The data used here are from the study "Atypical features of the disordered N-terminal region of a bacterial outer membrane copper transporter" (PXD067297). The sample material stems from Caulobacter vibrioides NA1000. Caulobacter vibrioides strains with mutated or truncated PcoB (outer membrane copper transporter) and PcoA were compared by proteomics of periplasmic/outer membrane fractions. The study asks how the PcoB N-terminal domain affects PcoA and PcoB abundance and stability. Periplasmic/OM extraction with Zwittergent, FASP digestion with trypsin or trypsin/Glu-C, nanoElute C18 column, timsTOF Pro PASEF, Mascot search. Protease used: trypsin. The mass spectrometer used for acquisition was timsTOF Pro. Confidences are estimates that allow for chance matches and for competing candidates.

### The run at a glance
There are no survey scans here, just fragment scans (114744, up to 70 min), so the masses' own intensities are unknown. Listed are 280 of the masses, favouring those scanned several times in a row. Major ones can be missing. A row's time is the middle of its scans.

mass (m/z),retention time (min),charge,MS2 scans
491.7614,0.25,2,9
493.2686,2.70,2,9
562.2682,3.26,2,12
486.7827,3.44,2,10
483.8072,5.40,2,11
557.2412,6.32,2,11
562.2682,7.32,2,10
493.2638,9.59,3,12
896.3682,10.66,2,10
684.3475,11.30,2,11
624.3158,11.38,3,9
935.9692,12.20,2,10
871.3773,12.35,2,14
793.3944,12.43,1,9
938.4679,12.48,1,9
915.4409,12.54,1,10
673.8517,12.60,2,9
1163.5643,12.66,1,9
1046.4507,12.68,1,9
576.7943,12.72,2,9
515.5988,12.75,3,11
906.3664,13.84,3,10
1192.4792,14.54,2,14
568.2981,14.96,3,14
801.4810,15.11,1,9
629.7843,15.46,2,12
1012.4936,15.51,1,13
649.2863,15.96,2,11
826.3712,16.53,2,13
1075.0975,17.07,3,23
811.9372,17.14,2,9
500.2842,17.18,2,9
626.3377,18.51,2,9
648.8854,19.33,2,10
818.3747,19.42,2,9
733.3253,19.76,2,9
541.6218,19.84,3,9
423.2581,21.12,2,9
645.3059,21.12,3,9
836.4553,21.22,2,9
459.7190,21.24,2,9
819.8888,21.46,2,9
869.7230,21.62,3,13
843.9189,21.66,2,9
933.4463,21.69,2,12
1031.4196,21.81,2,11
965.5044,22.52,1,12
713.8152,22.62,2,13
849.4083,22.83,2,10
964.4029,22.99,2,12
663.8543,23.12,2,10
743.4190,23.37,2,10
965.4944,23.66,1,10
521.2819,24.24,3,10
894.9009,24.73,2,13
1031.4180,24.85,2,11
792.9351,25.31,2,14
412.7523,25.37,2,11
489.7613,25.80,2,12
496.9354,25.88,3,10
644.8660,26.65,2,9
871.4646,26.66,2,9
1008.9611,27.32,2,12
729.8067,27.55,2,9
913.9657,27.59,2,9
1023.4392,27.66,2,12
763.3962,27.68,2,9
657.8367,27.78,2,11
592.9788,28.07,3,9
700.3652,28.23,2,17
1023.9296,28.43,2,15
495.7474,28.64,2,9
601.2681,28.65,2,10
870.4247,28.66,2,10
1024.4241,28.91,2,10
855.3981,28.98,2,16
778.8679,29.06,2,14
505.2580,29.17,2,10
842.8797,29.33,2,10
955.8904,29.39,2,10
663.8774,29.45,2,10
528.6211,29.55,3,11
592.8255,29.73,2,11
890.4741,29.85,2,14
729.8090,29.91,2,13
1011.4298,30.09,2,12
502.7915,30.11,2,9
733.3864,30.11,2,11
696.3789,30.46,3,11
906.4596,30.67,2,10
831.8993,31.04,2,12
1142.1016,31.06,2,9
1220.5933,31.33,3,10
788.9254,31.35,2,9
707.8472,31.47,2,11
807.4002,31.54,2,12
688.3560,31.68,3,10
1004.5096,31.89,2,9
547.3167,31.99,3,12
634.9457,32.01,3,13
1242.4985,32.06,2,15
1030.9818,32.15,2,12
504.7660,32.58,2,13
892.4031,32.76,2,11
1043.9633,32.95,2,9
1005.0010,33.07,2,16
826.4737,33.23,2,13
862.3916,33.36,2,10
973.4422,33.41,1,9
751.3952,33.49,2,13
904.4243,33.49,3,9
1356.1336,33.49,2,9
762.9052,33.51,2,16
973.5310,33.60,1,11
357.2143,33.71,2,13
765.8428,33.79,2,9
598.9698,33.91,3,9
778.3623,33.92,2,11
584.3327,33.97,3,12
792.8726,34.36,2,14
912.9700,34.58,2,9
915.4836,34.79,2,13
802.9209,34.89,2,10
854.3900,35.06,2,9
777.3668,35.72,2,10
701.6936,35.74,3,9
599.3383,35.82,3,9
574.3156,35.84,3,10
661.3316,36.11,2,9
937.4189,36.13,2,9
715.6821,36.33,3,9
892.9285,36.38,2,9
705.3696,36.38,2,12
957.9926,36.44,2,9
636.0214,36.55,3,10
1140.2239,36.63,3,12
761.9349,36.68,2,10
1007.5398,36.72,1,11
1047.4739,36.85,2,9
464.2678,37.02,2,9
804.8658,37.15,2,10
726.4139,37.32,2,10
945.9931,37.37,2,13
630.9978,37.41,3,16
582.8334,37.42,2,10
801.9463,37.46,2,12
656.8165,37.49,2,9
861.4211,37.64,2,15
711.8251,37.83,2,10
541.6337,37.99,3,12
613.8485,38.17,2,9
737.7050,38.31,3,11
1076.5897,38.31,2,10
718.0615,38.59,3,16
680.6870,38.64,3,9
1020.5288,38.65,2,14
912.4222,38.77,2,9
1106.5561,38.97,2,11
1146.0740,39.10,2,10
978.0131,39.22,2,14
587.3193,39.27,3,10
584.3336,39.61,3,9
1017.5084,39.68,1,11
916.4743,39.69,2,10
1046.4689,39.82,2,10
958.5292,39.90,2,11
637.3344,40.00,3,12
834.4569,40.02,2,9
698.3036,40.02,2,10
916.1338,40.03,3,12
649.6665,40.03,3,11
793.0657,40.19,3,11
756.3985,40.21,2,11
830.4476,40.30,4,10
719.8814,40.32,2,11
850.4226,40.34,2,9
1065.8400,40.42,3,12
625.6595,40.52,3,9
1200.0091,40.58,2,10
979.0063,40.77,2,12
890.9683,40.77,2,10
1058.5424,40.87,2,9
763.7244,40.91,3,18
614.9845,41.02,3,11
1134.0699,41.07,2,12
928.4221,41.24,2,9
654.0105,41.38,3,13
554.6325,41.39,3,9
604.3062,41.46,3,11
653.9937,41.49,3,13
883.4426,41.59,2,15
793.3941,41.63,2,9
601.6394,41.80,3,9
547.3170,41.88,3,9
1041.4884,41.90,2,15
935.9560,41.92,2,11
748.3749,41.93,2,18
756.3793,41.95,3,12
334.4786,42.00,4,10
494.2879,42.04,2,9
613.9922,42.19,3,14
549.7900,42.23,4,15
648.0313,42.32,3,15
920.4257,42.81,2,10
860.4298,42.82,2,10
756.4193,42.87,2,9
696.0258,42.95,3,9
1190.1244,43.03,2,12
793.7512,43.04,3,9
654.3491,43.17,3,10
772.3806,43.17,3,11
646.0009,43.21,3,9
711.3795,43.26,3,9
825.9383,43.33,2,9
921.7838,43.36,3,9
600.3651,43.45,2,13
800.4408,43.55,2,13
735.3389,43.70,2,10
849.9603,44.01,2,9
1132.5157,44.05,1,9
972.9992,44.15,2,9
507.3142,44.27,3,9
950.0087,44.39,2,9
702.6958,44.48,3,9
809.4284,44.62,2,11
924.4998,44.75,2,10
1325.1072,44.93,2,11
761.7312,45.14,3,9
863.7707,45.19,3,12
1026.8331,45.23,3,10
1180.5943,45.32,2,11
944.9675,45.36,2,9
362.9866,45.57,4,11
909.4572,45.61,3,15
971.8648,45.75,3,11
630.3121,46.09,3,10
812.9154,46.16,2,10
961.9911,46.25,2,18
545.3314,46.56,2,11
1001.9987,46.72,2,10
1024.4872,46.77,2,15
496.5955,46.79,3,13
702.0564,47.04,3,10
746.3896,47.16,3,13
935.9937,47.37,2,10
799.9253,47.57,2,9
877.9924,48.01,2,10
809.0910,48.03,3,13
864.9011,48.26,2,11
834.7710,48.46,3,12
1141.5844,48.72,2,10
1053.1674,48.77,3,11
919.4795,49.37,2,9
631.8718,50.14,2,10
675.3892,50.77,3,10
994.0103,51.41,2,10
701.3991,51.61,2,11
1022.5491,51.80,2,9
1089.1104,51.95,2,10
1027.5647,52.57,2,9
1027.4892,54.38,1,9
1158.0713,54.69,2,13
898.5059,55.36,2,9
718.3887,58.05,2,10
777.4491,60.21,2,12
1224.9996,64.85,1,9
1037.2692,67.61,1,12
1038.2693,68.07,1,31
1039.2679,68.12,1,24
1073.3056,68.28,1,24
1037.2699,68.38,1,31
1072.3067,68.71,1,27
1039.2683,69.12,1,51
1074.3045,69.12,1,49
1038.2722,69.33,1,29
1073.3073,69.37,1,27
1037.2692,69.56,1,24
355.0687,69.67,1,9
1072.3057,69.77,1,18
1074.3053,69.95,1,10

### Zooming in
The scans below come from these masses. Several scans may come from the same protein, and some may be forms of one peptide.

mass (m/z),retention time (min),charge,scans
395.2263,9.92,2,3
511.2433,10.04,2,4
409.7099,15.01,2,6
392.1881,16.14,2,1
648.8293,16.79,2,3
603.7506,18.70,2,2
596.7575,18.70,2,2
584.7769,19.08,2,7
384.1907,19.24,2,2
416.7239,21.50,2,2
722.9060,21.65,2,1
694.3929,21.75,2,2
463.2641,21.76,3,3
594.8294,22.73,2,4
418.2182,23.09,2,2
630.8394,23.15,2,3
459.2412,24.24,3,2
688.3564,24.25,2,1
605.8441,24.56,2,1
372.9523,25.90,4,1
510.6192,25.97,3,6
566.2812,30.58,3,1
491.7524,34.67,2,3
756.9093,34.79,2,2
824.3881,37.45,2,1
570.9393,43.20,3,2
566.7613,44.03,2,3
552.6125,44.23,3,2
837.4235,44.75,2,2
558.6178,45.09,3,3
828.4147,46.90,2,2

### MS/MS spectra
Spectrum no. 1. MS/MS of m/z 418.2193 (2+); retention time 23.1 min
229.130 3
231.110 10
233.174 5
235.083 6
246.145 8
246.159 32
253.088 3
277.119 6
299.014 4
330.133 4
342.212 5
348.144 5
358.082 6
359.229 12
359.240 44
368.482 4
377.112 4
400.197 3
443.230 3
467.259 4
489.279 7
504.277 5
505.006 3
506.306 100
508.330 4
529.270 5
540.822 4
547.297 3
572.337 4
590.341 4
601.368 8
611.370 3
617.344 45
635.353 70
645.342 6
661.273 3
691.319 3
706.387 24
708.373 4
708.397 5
Annotation:
- 246.16: y2 +AR
- 359.24: y3 +L
- 506.31: y4 +F
- 635.35: y5 +E
- 706.39: y6 +A
- 330.13: b3 +EAE
- 229.13: y2-NH3
- 342.21: y3-NH3
- 489.28: y4-NH3
- 617.34: y5-H2O
- 277.12: internal-EF
Peptide: EAEFLAR
Reliability: 0.99
From: ATP synthase subunit alpha (atpA, B8H5I2)

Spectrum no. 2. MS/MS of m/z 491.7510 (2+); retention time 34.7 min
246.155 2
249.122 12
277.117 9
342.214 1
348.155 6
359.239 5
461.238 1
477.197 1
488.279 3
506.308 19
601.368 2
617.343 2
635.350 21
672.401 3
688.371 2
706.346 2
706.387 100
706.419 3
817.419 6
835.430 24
Relative to scan 1, the neutral mass is about 147.06 Da heavier. Recurring here: scan 1's y2, y3, y4, y5 and y6. Moved by the same mass: that scan's b3 to 477.20 (b4 here).
Annotation:
- 246.16: y2 +AR
- 359.24: y3 +L
- 506.31: y4 +F
- 635.35: y5 +E
- 706.39: y6 +A
- 835.43: y7 +E
- 277.12: b2 +FE
- 348.16: b3 +A
- 477.20: b4 +E
- 342.21: y3-NH3
- 617.34: y5-H2O
- 688.37: y6-H2O
- 817.42: y7-H2O
- 249.12: a2
- 461.24: internal-AEFL
Peptide: FEAEFLAR
Reliability: 0.99
From: ATP synthase subunit alpha (atpA, B8H5I2)

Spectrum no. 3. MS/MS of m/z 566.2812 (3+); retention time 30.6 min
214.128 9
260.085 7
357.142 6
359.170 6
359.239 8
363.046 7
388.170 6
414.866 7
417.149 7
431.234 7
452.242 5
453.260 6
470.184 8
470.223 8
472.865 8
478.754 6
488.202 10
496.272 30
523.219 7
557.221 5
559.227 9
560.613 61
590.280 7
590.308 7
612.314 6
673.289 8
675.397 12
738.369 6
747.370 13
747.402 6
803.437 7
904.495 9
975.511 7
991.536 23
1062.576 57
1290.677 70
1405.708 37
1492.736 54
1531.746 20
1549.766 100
Annotation:
- 359.24: y3 +LAR
- 675.40: y5 +K(cam)M
- 904.50: y7 +TQ
- 991.54: y8 +S
- 496.27: y8^2+
- 1062.58: y9 +A
- 1290.68: y11 +LD
- 1405.71: y12 +D
- 1492.74: y13 +S
- 1549.77: y14 +G
- 738.37: y13-NH3^2+
- 1531.75: y14-H2O
- 560.61: precursor-NH3^3+
- 260.09: internal-GSD
Peptide: FGSDLDASTQK(cam)MLAR
Reliability: 0.70
Also possible: another sequence or form - 0.30
From: ATP synthase subunit alpha (atpA, B8H5I2), if the peptide is right

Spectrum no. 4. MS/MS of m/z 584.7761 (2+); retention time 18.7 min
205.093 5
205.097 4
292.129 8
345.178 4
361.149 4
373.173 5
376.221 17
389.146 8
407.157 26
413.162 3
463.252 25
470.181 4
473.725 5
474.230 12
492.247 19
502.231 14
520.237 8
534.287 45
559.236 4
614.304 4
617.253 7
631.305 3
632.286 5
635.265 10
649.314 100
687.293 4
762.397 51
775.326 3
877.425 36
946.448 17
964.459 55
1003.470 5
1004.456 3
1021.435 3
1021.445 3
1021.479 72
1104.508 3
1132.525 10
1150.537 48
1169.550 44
Annotation:
- 376.22: y3 +TQK
- 463.25: y4 +S
- 534.29: y5 +A
- 649.31: y6 +D
- 762.40: y7 +L
- 877.43: y8 +D
- 964.46: y9 +S
- 1021.48: y10 +G
- 205.10: b2 +FG
- 292.13: b3 +S
- 407.16: b4 +D
- 520.24: b5 +L
- 635.27: b6 +D
- 631.31: y6-H2O
- 632.29: y6-NH3
- 946.45: y9-H2O
- 473.73: y9-H2O^2+
- 1003.47: y10-H2O
- 1004.46: y10-NH3
- 389.15: b4-H2O
- 502.23: b5-H2O
- 617.25: b6-H2O
- 775.33: b8-H2O
- 492.25: a5
- 373.17: internal-GSDL
Peptide: FGSDLDASTQK
Reliability: 0.99
From: ATP synthase subunit alpha (atpA, B8H5I2)

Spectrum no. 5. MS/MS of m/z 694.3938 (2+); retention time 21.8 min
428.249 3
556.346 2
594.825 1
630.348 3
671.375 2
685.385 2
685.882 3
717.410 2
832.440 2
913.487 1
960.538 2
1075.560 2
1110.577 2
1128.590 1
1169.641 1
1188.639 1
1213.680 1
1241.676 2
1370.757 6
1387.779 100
Annotation:
- 717.41: y6
- 832.44: y7 +D
- 960.54: y8 +K
- 1075.56: y9 +D
- 1188.64: y10 +L
- 594.83: y10^2+
- 630.35: y11^2+ +A
- 428.25: b4
- 556.35: b5 +K
- 671.38: b6 +D
- 913.49: b8 +LE
- 1128.59: b10 +NT
- 1241.68: b11 +L
- 1110.58: b10-H2O
- 1213.68: a11
- 685.39: precursor-H2O^2+
- 685.88: precursor-NH3^2+
- 1387.78: precursor
Peptide: KALDKDLENTLK
Reliability: 0.99
From: ATP synthase subunit alpha (atpA, B8H5I2)

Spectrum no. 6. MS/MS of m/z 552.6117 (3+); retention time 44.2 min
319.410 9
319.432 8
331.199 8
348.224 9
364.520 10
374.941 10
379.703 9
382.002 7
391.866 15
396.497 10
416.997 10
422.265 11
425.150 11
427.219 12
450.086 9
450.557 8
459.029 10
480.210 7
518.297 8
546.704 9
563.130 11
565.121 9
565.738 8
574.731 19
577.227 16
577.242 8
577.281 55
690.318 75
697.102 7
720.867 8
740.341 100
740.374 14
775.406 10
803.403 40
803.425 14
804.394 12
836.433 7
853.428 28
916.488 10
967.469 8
Annotation:
- 577.28: y5
- 740.34: y6 +Y
- 853.43: y7 +I
- 427.22: y7^2+
- 577.24: b6
- 690.32: b7 +L
- 803.40: b8 +I
- 916.49: b9 +I
- 775.41: a8
Peptide: DN(-nh3)GLHGLIIYDDLSK
Reliability: 0.35
Also possible: another sequence or form - 0.65
From: ATP synthase subunit alpha (atpA, B8H5I2), if the peptide is right

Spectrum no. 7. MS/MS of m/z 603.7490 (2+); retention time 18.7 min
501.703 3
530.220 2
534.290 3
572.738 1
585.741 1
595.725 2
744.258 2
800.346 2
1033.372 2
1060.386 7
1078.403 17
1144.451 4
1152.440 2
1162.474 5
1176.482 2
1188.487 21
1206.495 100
Annotation:
- 534.29: y5
- 800.35: y7 +LD(ca)
- 501.70: y9^2+ +SD
- 530.22: y10^2+ +G
- 744.26: b7
- 1060.39: b10 +STQ
- 1206.50: precursor
Peptide: FGSDLDASTQK with a calcium ion in place of two protons (+37.947 Da) (unlocalised)
Reliability: 0.40
Also possible: another sequence or form - 0.60
From: ATP synthase subunit alpha (atpA, B8H5I2), if the peptide is right

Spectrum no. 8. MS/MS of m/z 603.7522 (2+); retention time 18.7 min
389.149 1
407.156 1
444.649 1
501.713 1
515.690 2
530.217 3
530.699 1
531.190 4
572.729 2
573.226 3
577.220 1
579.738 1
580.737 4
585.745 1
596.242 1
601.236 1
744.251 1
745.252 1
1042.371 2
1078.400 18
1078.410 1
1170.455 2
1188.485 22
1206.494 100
Annotation:
- 501.71: y9^2+
- 530.22: y10^2+ +G
- 407.16: b4
- 744.25: b7 +LD(ca)A
- 389.15: b4-H2O
- 1042.37: b10-H2O
- 1206.49: precursor
Peptide: FGSDLDASTQK with a calcium ion in place of two protons (+37.947 Da); the site is not settled
Reliability: 0.40
Also possible: another sequence or form - 0.60
From: ATP synthase subunit alpha (atpA, B8H5I2), if the peptide is right

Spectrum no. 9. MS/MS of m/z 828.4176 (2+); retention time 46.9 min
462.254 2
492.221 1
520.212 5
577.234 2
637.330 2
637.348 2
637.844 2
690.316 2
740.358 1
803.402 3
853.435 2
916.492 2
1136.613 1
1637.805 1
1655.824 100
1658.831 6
Annotation:
- 462.25: y4
- 853.44: y7 +IYD
- 1136.61: y10 +GLI
- 637.35: y11^2+ +H
- 520.21: b5
- 577.23: b6 +G
- 690.32: b7 +L
- 803.40: b8 +I
- 916.49: b9 +I
- 492.22: a5
- 1655.82: precursor
- 637.84: y11^2+ 13C
Peptide: DN(-nh3)GLHGLIIYDDLSK
Reliability: 0.70
Also possible: another sequence or form - 0.30
From: ATP synthase subunit alpha (atpA, B8H5I2), if the peptide is right

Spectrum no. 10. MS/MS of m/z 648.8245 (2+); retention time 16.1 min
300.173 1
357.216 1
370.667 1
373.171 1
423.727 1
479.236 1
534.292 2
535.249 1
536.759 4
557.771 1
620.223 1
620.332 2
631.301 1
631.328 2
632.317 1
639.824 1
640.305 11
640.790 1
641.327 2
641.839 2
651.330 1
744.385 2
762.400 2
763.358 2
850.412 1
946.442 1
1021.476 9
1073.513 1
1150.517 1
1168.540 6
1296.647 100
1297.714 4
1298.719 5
Compared with scan 4, this peptide measures about 128.10 Da heavier. Recurring here: scan 4's y5, y7 and y10. Shifted by that mass: scan 4's b4 to 535.25 (b5 here), b6 to 763.36 (b7 here).
Annotation:
- 534.29: y5
- 762.40: y7 +LD
- 1021.48: y10 +GSD
- 1168.54: y11 +F
- 535.25: b5
- 763.36: b7 +LD
- 1150.52: b11
- 744.39: y7-H2O
- 946.44: y9-H2O
- 631.30: b6-NH3
- 639.82: precursor-H2O^2+
- 640.31: precursor-NH3^2+
- 373.17: internal-GSDL
Peptide: KFGSDLDASTQK
Reliability: 0.90
From: ATP synthase subunit alpha (atpA, B8H5I2)

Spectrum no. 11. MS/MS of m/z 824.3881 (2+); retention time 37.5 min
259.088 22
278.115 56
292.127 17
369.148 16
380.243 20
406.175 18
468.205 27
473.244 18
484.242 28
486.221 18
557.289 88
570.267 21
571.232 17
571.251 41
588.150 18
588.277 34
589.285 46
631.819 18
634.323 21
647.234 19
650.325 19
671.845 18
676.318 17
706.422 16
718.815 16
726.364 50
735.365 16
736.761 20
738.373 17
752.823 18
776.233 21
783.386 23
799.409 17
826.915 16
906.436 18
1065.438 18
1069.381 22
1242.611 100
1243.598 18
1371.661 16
Annotation:
- 278.12: y2 +VC(cam)
- 406.18: y3 +Q
- 588.28: b5
- 1242.61: b11
- 647.23: y5-NH3
- 570.27: b5-H2O
- 571.25: b5-NH3
- 486.22: internal-VEEQ
Peptide: QPQYAPLSVEEQVC(cam)
Reliability: 0.60
Also possible: another sequence or form - 0.40
From: ATP synthase subunit alpha (atpA, B8H5I2), if the peptide is right

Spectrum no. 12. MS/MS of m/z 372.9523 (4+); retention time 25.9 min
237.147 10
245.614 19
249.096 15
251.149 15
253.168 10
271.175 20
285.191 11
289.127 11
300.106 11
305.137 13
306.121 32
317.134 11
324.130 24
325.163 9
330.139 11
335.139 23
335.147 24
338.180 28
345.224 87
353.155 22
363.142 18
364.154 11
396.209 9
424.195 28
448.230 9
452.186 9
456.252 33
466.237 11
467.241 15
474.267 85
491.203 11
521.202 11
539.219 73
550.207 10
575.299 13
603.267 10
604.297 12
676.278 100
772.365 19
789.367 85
Annotation:
- 345.22: y3 +GIR
- 474.27: y4 +E
- 251.15: b2 +LH
- 338.18: b3 +S
- 466.24: b4 +Q
- 789.37: b7 +HAD
- 271.18: y2-NH3
- 456.25: y4-H2O
- 448.23: b4-H2O
- 324.13: internal-HAD
- 335.15: internal-HSQ-H2O
- 353.16: internal-HSQ
- 424.20: internal-SQHA
- 452.19: internal-QHAD
Peptide: LHSQHADLLEGIR
Reliability: 0.99
From: ATP synthase subunit alpha (atpA, B8H5I2)

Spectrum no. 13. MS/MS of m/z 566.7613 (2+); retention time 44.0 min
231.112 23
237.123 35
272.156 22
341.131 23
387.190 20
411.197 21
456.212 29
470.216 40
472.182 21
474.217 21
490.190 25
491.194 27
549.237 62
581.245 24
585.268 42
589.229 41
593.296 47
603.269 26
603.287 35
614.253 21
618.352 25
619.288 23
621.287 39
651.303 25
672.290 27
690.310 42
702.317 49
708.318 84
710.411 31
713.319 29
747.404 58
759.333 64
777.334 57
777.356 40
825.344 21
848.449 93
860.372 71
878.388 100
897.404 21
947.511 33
Annotation:
- 237.12: y2 +FA
- 272.16: b3 +SAL
- 387.19: b4 +D
- 474.22: b5 +S
- 621.29: b6 +F
- 708.32: b7 +S
- 456.21: b5-H2O
- 603.27: b6-H2O
- 690.31: b7-H2O
- 777.33: b8-H2O
- 878.39: b9-H2O
- 593.30: a6
Peptide: SALDSFSSTFA
Reliability: 0.99
From: ATP synthase subunit alpha (atpA, B8H5I2)

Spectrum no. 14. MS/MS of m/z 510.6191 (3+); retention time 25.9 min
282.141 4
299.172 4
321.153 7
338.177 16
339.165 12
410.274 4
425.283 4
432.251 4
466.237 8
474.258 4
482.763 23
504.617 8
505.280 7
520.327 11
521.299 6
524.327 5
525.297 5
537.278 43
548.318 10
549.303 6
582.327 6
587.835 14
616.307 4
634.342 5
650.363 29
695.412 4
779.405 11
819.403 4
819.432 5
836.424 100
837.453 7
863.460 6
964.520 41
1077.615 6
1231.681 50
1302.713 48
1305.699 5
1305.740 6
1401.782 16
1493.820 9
Annotation:
- 338.18: y2 +YR
- 466.24: y3 +Q
- 537.28: y4 +A
- 650.36: y5 +L
- 779.41: y6 +E
- 836.42: y7 +G
- 964.52: y8 +K
- 482.76: y8^2+
- 1077.62: y9 +I
- 587.84: y10^2+ +P
- 1231.68: y11 +G
- 1302.71: y12 +A
- 1401.78: y13 +V
- 299.17: b3 +QVA
- 321.15: y2-NH3
- 819.40: y7-NH3
- 474.26: y8-NH3^2+
- 282.14: b3-NH3
- 339.17: b4-NH3
- 548.32: b6-H2O
- 549.30: b6-NH3
- 863.46: b9-NH3
- 504.62: precursor-H2O^3+
Peptide: QVAGPIKGELAQYR
Reliability: 0.99
From: ATP synthase subunit alpha (atpA, B8H5I2)

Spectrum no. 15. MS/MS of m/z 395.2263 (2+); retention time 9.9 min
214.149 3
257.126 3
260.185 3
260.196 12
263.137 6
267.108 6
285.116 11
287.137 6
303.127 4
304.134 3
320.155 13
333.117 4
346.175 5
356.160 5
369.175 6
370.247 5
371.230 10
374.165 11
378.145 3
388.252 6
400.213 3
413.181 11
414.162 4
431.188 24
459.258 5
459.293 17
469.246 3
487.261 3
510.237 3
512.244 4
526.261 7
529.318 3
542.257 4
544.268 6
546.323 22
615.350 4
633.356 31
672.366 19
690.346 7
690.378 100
Annotation:
- 260.20: y2 +IK
- 388.25: y3 +Q
- 459.29: y4 +A
- 546.32: y5 +S
- 633.36: y6 +S
- 690.38: y7 +G
- 370.25: y3-H2O
- 371.23: y3-NH3
- 615.35: y6-H2O
- 672.37: y7-H2O
- 512.24: b6-H2O
- 287.14: internal-SAQ
- 303.13: internal-GSSA
- 374.17: internal-SSAQ
Peptide: VGSSAQIK
Reliability: 0.98
From: ATP synthase subunit alpha (atpA, B8H5I2)

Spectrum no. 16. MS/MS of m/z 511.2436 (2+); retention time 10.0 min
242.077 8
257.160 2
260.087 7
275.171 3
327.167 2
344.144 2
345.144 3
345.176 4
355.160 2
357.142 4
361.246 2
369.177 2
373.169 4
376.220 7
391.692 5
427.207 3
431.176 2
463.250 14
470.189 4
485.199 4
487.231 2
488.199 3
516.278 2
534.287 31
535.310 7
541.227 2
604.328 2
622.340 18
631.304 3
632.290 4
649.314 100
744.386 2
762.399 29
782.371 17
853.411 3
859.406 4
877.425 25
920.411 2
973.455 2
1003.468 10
Compared with scan 4, the neutral mass is about 147.07 Da lighter. Recurring here: scan 4's y3, y4, y5, y6, y7 and y8. Shifted by that mass: that scan's b4 to 260.09 (b3 here), b5 to 373.17 (b4 here), b6 to 488.20 (b5 here).
Annotation:
- 275.17: y2 +QK
- 376.22: y3 +T
- 463.25: y4 +S
- 534.29: y5 +A
- 649.31: y6 +D
- 762.40: y7 +L
- 877.43: y8 +D
- 260.09: b3 +GSD
- 373.17: b4 +L
- 488.20: b5 +D
- 257.16: y2-H2O
- 516.28: y5-H2O
- 631.30: y6-H2O
- 632.29: y6-NH3
- 744.39: y7-H2O
- 859.41: y8-H2O
- 242.08: b3-H2O
- 355.16: b4-H2O
- 470.19: b5-H2O
- 541.23: b6-H2O
- 345.18: a4
- 344.14: internal-DLD
- 431.18: internal-SDLD
Peptide: GSDLDASTQK
Reliability: 0.99
From: ATP synthase subunit alpha (atpA, B8H5I2)

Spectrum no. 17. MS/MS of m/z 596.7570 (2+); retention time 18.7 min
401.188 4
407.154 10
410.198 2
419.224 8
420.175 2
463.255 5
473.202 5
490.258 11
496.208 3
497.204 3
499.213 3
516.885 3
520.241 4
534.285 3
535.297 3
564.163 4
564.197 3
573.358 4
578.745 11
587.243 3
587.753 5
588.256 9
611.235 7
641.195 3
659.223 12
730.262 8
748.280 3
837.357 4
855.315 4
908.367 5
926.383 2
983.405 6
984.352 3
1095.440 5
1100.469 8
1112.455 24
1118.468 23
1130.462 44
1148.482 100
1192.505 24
Annotation:
- 463.26: y4
- 534.29: y5 +A
- 407.15: b4
- 520.24: b5 +L
- 659.22: b6 +D(al)
- 730.26: b7 +A
- 587.75: precursor-H2O^2+
- 1192.51: precursor
Peptide: FGSDLDASTQK plus an aluminium ion in place of three protons (+23.958 Da), site not determined
Reliability: 0.40
Also possible: another sequence or form - 0.60
From: ATP synthase subunit alpha (atpA, B8H5I2), if the peptide is right

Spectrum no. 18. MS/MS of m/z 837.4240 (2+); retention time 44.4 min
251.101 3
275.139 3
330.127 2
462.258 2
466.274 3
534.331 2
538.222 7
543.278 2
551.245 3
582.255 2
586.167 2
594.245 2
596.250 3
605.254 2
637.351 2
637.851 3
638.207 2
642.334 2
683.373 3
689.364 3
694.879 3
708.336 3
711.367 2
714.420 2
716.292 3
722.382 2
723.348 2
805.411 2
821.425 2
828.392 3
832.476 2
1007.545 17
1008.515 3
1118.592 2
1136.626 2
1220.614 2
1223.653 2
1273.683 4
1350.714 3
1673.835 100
Annotation:
- 462.26: y4
- 1136.63: y10
- 1273.68: y11 +H
- 637.35: y11^2+
- 722.38: y13^2+ +GL
- 538.22: b5
- 708.34: b7 +GL
- 821.43: b8 +I
- 1118.59: y10-H2O
- 637.85: y11^2+ 13C
Peptide: DN(deam)GLHGLIIYDDLSK
Reliability: 0.70
Also possible: another sequence or form - 0.30
From: ATP synthase subunit alpha (atpA, B8H5I2), if the peptide is right

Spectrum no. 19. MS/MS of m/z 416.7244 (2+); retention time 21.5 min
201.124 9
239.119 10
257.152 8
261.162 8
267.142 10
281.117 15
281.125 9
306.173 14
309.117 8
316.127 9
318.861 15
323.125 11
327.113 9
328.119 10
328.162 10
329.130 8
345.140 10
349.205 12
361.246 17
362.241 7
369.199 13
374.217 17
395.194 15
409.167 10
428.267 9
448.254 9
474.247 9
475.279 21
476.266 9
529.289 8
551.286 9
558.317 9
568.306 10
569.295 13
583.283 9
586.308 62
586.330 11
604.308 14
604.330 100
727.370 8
Annotation:
- 361.25: y3 +TLK
- 475.28: y4 +N
- 604.33: y5 +E
- 586.33: y5-H2O
- 201.12: a2
- 345.14: internal-ENT
Peptide: DLENTLK
Reliability: 0.90
From: ATP synthase subunit alpha (atpA, B8H5I2)

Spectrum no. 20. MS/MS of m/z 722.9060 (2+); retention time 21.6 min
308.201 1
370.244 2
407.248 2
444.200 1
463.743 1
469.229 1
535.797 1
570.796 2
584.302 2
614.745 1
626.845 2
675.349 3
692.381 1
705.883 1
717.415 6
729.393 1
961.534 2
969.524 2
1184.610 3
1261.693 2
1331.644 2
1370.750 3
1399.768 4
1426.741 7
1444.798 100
Annotation:
- 717.42: y6
- 370.24: b3 +K(cam)AL
- 584.30: b10-H2O^2+
- 1444.80: precursor
Peptide: K(cam)ALDKDLENTLK
Reliability: 0.35
Also possible: another sequence or form - 0.65
From: ATP synthase subunit alpha (atpA, B8H5I2), if the peptide is right

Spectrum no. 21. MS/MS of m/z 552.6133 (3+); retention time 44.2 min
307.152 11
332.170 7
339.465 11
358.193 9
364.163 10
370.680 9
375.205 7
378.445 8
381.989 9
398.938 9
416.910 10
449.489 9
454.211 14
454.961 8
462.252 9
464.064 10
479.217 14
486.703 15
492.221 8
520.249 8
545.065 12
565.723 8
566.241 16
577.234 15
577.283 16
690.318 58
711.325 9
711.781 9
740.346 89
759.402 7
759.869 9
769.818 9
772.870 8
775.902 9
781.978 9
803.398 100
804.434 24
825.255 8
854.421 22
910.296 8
Annotation:
- 462.25: y4
- 577.28: y5 +D
- 740.35: y6 +Y
- 370.68: y6^2+
- 577.23: b6
- 690.32: b7 +L
- 803.40: b8 +I
Peptide: DN(-nh3)GLHGLIIYDDLSK
Reliability: 0.35
Also possible: another sequence or form - 0.65
From: ATP synthase subunit alpha (atpA, B8H5I2), if the peptide is right

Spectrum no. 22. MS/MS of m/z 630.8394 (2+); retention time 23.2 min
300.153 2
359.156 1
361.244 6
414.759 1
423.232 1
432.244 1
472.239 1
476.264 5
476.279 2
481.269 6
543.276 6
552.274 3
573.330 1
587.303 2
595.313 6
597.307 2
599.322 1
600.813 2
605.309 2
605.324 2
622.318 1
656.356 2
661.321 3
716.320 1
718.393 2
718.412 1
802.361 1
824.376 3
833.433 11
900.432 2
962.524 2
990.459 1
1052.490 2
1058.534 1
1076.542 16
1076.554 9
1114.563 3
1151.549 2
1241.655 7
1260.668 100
Annotation:
- 361.24: y3 +TLK
- 476.28: y4 +N(deam)
- 605.31: y5 +E
- 718.39: y6 +L
- 833.43: y7 +D
- 481.27: y8^2+ +K
- 1076.54: y9 +D
- 595.31: y10^2+ +L
- 300.15: b3 +ALD
- 543.28: b5 +KD
- 656.36: b6 +L
- 900.43: b8 +EN(deam)
- 1114.56: b10 +TL
- 587.30: y5-H2O
- 1058.53: y9-H2O
- 622.32: precursor-NH3^2+
- 1260.67: precursor
- 359.16: internal-DKD
- 472.24: internal-LDKD
Peptide: ALDKDLEN(deam)TLK
Reliability: 0.99
From: ATP synthase subunit alpha (atpA, B8H5I2)

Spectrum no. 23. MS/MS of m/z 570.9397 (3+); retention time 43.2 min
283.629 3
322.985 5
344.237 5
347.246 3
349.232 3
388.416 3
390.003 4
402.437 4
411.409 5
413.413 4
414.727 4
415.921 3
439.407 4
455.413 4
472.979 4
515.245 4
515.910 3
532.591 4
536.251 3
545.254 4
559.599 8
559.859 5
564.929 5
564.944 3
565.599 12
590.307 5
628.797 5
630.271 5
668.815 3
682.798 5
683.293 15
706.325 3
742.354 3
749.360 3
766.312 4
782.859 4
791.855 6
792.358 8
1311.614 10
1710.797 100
Annotation:
- 536.25: y4-NH3
- 782.86: y13-NH3^2+
- 564.93: precursor-H2O^3+
- 1710.80: precursor
Peptide: EEGGRHTPFFTNYR
Reliability: 0.30
Also possible: DNGLHGLIIYDDLSK and a potassium ion in place of a proton (+37.956 Da), position not fixed by the fragments - 0.15; another sequence or form - 0.55
More than one peptide fits the precursor and some of the fragments.

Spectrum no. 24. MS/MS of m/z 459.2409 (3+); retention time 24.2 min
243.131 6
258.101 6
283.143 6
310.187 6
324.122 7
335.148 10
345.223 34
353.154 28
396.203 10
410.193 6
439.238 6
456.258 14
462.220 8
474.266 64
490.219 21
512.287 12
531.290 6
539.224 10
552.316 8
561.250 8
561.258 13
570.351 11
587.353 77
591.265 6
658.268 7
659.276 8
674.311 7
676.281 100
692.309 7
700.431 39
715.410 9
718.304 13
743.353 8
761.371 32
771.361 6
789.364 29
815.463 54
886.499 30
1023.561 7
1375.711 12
Relative to scan 12, the neutral mass is about 113.08 Da lighter. Shared peaks include scan 12's y3 and y4. Moved by the same mass: scan 12's b4 to 353.15 (b3 here), b7 to 676.28 (b6 here).
Annotation:
- 345.22: y3 +GIR
- 474.27: y4 +E
- 587.35: y5 +L
- 700.43: y6 +L
- 815.46: y7 +D
- 886.50: y8 +A
- 1023.56: y9 +H
- 512.29: y9^2+
- 353.15: b3 +HSQ
- 490.22: b4 +H
- 561.25: b5 +A
- 676.28: b6 +D
- 789.36: b7 +L
- 456.26: y4-H2O
- 335.15: b3-H2O
- 658.27: b6-H2O
- 771.36: b7-H2O
- 462.22: a4
- 761.37: a7
- 1375.71: precursor
Peptide: HSQHADLLEGIR
Reliability: 0.99
From: ATP synthase subunit alpha (atpA, B8H5I2)

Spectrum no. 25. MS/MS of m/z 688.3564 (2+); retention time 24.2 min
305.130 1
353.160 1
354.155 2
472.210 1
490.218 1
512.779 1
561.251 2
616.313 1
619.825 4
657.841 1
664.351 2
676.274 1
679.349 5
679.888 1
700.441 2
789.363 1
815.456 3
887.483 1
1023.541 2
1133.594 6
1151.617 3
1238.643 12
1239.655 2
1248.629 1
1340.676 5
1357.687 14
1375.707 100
Same neutral mass as scan 24, at another charge and at about the same time. Shared peaks include scan 24's b3, b4, b5, b6, b7, y6, y7 and y9.
Annotation:
- 700.44: y6
- 815.46: y7 +D
- 1023.54: y9 +HA
- 1151.62: y10 +Q
- 1238.64: y11 +S
- 619.83: y11^2+
- 353.16: b3 +HSQ
- 490.22: b4 +H
- 561.25: b5 +A
- 676.27: b6 +D
- 789.36: b7 +L
- 1133.59: y10-H2O
- 472.21: b4-H2O
- 679.35: precursor-H2O^2+
- 1375.71: precursor
- 1239.66: y11 13C
Peptide: HSQHADLLEGIR
Reliability: 0.99
From: ATP synthase subunit alpha (atpA, B8H5I2)

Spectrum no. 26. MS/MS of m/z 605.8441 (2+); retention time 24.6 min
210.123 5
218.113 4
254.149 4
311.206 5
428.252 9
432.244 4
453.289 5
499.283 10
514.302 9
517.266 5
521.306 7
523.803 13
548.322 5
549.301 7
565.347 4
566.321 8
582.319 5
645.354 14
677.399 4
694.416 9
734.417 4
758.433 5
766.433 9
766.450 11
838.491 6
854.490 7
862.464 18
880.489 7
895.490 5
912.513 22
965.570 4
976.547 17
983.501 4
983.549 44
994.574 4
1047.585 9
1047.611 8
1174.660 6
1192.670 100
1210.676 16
Relative to scan 14, the neutral mass is about 319.16 Da lighter. Shifted by that mass, divided by the ion's charge: scan 14's y4 to 218.11 (y2 here), y7 to 517.27 (y5 here), y8 to 645.35 (y6 here), y10^2+ to 428.25 (y8^2+ here), y11 to 912.51 (y9 here).
Annotation:
- 218.11: y2 +AQ
- 517.27: y5 +GEL
- 645.35: y6 +K
- 758.43: y7 +I
- 428.25: y8^2+ +P
- 912.51: y9 +G
- 983.55: y10 +A
- 566.32: b6
- 694.42: b7 +K
- 880.49: b9 +GE
- 895.49: y9-NH3
- 210.12: b2-H2O
- 548.32: b6-H2O
- 549.30: b6-NH3
- 677.40: b7-NH3
- 734.42: b8-NH3
- 862.46: b9-H2O
- 976.55: b10-NH3
- 1047.59: b11-NH3
- 523.80: b11-H2O^2+
- 1210.68: precursor
Peptide: QVAGPIKGELAQ
Reliability: 0.99
From: ATP synthase subunit alpha (atpA, B8H5I2)

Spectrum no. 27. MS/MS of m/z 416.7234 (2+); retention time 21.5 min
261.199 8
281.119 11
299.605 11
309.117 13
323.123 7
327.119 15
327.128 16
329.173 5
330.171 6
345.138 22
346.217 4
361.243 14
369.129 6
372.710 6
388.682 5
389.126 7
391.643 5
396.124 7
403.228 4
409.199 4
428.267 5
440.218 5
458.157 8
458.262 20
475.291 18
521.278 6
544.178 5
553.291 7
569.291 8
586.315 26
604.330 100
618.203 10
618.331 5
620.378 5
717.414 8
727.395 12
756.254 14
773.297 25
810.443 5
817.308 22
Same precursor as scan 19 and at about the same time. The peaks in common include scan 19's y3, y4 and y5.
Annotation:
- 361.24: y3 +TLK
- 475.29: y4 +N
- 604.33: y5 +E
- 717.41: y6 +L
- 458.26: y4-NH3
- 586.32: y5-H2O
- 330.17: a3
- 327.13: internal-ENT-H2O
- 345.14: internal-ENT
Peptide: DLENTLK
Reliability: 0.98
From: ATP synthase subunit alpha (atpA, B8H5I2)

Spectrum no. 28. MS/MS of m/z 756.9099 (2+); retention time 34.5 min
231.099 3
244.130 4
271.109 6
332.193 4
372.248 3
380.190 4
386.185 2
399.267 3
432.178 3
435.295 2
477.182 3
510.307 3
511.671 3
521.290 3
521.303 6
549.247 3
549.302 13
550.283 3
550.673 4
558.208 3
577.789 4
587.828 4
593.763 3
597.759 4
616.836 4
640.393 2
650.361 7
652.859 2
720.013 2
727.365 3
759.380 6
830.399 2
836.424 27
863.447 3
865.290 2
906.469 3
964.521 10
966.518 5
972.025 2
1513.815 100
Compared with scan 14, this peptide measures about 17.03 Da lighter. Recurring here: that scan's y5, y7, y8 and y10^2+.
Annotation:
- 650.36: y5
- 836.42: y7 +GE
- 964.52: y8 +K
- 587.83: y10^2+ +PI
- 549.30: b6
- 521.30: a6
Peptide: (pyro)-QVAGPIKGELAQYR
Reliability: 0.90
From: ATP synthase subunit alpha (atpA, B8H5I2)

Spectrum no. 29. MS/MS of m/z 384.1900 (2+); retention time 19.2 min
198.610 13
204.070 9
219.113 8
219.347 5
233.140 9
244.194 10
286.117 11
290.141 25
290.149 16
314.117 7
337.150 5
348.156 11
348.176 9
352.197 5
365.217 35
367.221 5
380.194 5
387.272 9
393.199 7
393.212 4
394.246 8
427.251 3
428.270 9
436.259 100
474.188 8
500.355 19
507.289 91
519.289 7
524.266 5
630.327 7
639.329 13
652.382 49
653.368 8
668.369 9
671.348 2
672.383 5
Annotation:
- 365.22: y3 +FAK
- 436.26: y4 +A
- 507.29: y5 +A
- 314.12: b3-H2O
- 219.11: internal-AF
- 290.15: internal-AAF
Peptide: EMAAFAK
Reliability: 0.90
From: ATP synthase subunit alpha (atpA, B8H5I2)

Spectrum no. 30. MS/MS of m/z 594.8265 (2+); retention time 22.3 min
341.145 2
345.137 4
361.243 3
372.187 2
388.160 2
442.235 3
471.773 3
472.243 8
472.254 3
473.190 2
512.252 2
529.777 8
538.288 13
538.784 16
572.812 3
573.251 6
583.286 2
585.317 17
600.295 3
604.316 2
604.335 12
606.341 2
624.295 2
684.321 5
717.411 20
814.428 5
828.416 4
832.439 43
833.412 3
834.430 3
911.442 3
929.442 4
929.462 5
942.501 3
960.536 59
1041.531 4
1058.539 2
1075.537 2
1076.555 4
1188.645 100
Relative to scan 5, this peptide measures about 199.13 Da lighter. Shared peaks include that scan's y6, y7 and y8. Moved by the same mass: that scan's b6 to 472.24 (b4 here), b10 to 929.46 (b8 here).
Annotation:
- 361.24: y3 +TLK
- 604.34: y5 +EN
- 717.41: y6 +L
- 832.44: y7 +D
- 960.54: y8 +K
- 538.29: y9^2+ +D
- 472.24: b4
- 585.32: b5 +L
- 828.42: b7 +EN
- 929.46: b8 +T
- 814.43: y7-H2O
- 471.77: y8-H2O^2+
- 472.25: y8-NH3^2+
- 1058.54: y9-NH3
- 529.78: y9-NH3^2+
- 911.44: b8-H2O
- 1188.65: precursor
Peptide: LDKDLENTLK
Reliability: 0.99
From: ATP synthase subunit alpha (atpA, B8H5I2)

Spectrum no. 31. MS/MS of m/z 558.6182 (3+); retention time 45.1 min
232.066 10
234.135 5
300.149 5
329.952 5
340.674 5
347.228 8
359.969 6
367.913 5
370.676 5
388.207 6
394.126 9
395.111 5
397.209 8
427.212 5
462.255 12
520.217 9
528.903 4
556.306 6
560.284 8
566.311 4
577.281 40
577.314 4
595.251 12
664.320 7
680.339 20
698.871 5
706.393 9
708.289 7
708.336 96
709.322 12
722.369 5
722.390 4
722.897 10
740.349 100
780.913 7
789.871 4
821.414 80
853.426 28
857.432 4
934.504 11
Annotation:
- 347.23: y3 +LSK
- 462.26: y4 +D
- 577.28: y5 +D
- 740.35: y6 +Y
- 370.68: y6^2+
- 853.43: y7 +I
- 427.21: y7^2+
- 722.39: y13^2+
- 595.25: b6
- 708.34: b7 +L
- 821.41: b8 +I
- 934.50: b9 +I
- 664.32: b12^2+ +YDD
- 520.22: b5-H2O
- 680.34: a7
- 394.13: internal-YDD
Peptide: DN(deam)GLHGLIIYDDLSK
Reliability: 0.95
From: ATP synthase subunit alpha (atpA, B8H5I2)

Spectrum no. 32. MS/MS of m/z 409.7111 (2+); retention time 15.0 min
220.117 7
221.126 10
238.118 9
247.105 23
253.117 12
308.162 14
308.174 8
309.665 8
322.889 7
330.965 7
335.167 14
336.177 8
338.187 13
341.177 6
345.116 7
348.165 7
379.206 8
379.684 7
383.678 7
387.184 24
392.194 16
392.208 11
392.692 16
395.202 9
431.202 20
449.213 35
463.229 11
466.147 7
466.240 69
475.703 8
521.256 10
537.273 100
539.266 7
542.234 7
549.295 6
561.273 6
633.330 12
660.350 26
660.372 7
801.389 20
Annotation:
- 338.19: y2 +YR
- 466.24: y3 +Q
- 537.27: y4 +A
- 449.21: y3-NH3
- 633.33: y5-NH3
- 335.17: b4-H2O
- 463.23: b5-H2O
Peptide: GE(-h2o)LAQYR
Reliability: 0.85
Also possible: another sequence or form - 0.15
From: ATP synthase subunit alpha (atpA, B8H5I2)

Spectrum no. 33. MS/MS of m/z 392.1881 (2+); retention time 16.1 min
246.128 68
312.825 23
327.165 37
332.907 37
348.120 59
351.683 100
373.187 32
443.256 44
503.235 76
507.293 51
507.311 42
Annotation:
- 507.29: y5
- 348.12: b3 +EM(ox)A
Peptide: EM(ox)AAFAK
Reliability: 0.90
From: ATP synthase subunit alpha (atpA, B8H5I2)

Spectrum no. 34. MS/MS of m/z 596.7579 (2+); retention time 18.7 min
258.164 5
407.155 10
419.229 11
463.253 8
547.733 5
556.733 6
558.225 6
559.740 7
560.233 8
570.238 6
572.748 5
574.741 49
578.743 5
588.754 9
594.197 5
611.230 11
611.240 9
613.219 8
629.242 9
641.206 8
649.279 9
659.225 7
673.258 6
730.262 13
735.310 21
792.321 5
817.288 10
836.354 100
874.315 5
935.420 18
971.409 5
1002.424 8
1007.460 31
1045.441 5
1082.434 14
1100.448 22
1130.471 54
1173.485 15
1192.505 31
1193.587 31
Annotation:
- 463.25: y4
- 1045.44: y10
- 407.16: b4
- 659.23: b6 +LD(al)
- 730.26: b7 +A
- 817.29: b8 +S
- 641.21: b6-H2O
- 1192.51: precursor
Peptide: FGSDLDASTQK, carrying an aluminium ion in place of three protons (+23.958 Da) at an undetermined site
Reliability: 0.40
Also possible: another sequence or form - 0.60
From: ATP synthase subunit alpha (atpA, B8H5I2), if the peptide is right

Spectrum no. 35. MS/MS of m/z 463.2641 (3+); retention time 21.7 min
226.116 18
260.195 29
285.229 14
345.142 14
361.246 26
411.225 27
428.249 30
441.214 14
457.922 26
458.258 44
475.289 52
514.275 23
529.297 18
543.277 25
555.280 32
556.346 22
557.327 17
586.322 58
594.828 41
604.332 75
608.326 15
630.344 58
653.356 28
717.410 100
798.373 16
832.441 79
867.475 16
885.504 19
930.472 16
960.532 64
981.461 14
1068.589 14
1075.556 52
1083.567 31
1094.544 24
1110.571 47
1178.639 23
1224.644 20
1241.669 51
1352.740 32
Same neutral mass as scan 5, in a different charge state and at about the same time. Shared peaks include that scan's b5, b11, y6, y7, y8, y9, y10^2+ and y11^2+.
Annotation:
- 260.20: y2 +LK
- 361.25: y3 +T
- 475.29: y4 +N
- 604.33: y5 +E
- 717.41: y6 +L
- 832.44: y7 +D
- 960.53: y8 +K
- 1075.56: y9 +D
- 594.83: y10^2+ +L
- 630.34: y11^2+ +A
- 428.25: b4
- 556.35: b5 +K
- 514.28: b9^2+
- 1241.67: b11 +TL
- 458.26: y4-NH3
- 586.32: y5-H2O
- 411.23: b4-NH3
- 653.36: b6-H2O
- 1110.57: b10-H2O
- 1224.64: b11-NH3
- 285.23: a3
- 345.14: internal-ENT
Peptide: KALDKDLENTLK
Reliability: 0.99
From: ATP synthase subunit alpha (atpA, B8H5I2)

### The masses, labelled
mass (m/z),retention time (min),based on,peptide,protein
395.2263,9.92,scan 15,VGSSAQIK,atpA
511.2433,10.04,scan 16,GSDLDASTQK,atpA
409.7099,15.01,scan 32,GE(-h2o)LAQYR,atpA
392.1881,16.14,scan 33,EM(ox)AAFAK,atpA
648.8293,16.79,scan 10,KFGSDLDASTQK,atpA
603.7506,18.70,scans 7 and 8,"FGSDLDASTQK plus a calcium ion in place of two protons (+37.947 Da), site not determined (only a guess)","atpA, if the peptide is right"
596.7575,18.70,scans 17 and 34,FGSDLDASTQK + an aluminium ion in place of three protons (+23.958 Da) (site open) (only a guess),"atpA, if the peptide is right"
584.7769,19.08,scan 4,FGSDLDASTQK,atpA
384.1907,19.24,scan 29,EMAAFAK,atpA
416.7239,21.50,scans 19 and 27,DLENTLK,atpA
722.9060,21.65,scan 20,K(cam)ALDKDLENTLK (only a guess),"atpA, if the peptide is right"
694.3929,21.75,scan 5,KALDKDLENTLK,atpA
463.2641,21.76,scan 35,KALDKDLENTLK,atpA
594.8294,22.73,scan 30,LDKDLENTLK,atpA
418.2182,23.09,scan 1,EAEFLAR,atpA
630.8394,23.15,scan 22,ALDKDLEN(deam)TLK,atpA
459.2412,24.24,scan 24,HSQHADLLEGIR,atpA
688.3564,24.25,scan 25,HSQHADLLEGIR,atpA
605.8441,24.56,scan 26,QVAGPIKGELAQ,atpA
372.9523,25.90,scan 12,LHSQHADLLEGIR,atpA
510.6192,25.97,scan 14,QVAGPIKGELAQYR,atpA
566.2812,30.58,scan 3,FGSDLDASTQK(cam)MLAR (uncertain),"atpA, if the peptide is right"
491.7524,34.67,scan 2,FEAEFLAR,atpA
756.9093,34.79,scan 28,(pyro)-QVAGPIKGELAQYR,atpA
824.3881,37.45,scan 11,QPQYAPLSVEEQVC(cam) (uncertain),"atpA, if the peptide is right"
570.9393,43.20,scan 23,EEGGRHTPFFTNYR (only a guess),-
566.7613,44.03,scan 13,SALDSFSSTFA,atpA
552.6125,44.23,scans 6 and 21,DN(-nh3)GLHGLIIYDDLSK (only a guess),"atpA, if the peptide is right"
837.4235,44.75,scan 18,DN(deam)GLHGLIIYDDLSK (uncertain),"atpA, if the peptide is right"
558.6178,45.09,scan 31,DN(deam)GLHGLIIYDDLSK,atpA
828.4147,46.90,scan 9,DN(-nh3)GLHGLIIYDDLSK (uncertain),"atpA, if the peptide is right"

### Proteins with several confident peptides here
- Scans 1, 2, 4, 5, 10, 12, 13, 14, 15, 16, 19, 22, 24, 25, 26, 27, 28, 29, 30, 31, 32, 33 and 35: 18 peptides of ATP synthase subunit alpha (atpA, B8H5I2). These scans cover residues 260-274, 375-382, 386-417, 465-485 and 488-510 of its 510 residues. Scans 3, 6, 7, 8, 9, 11, 17, 18, 20, 21 and 34 may belong here too.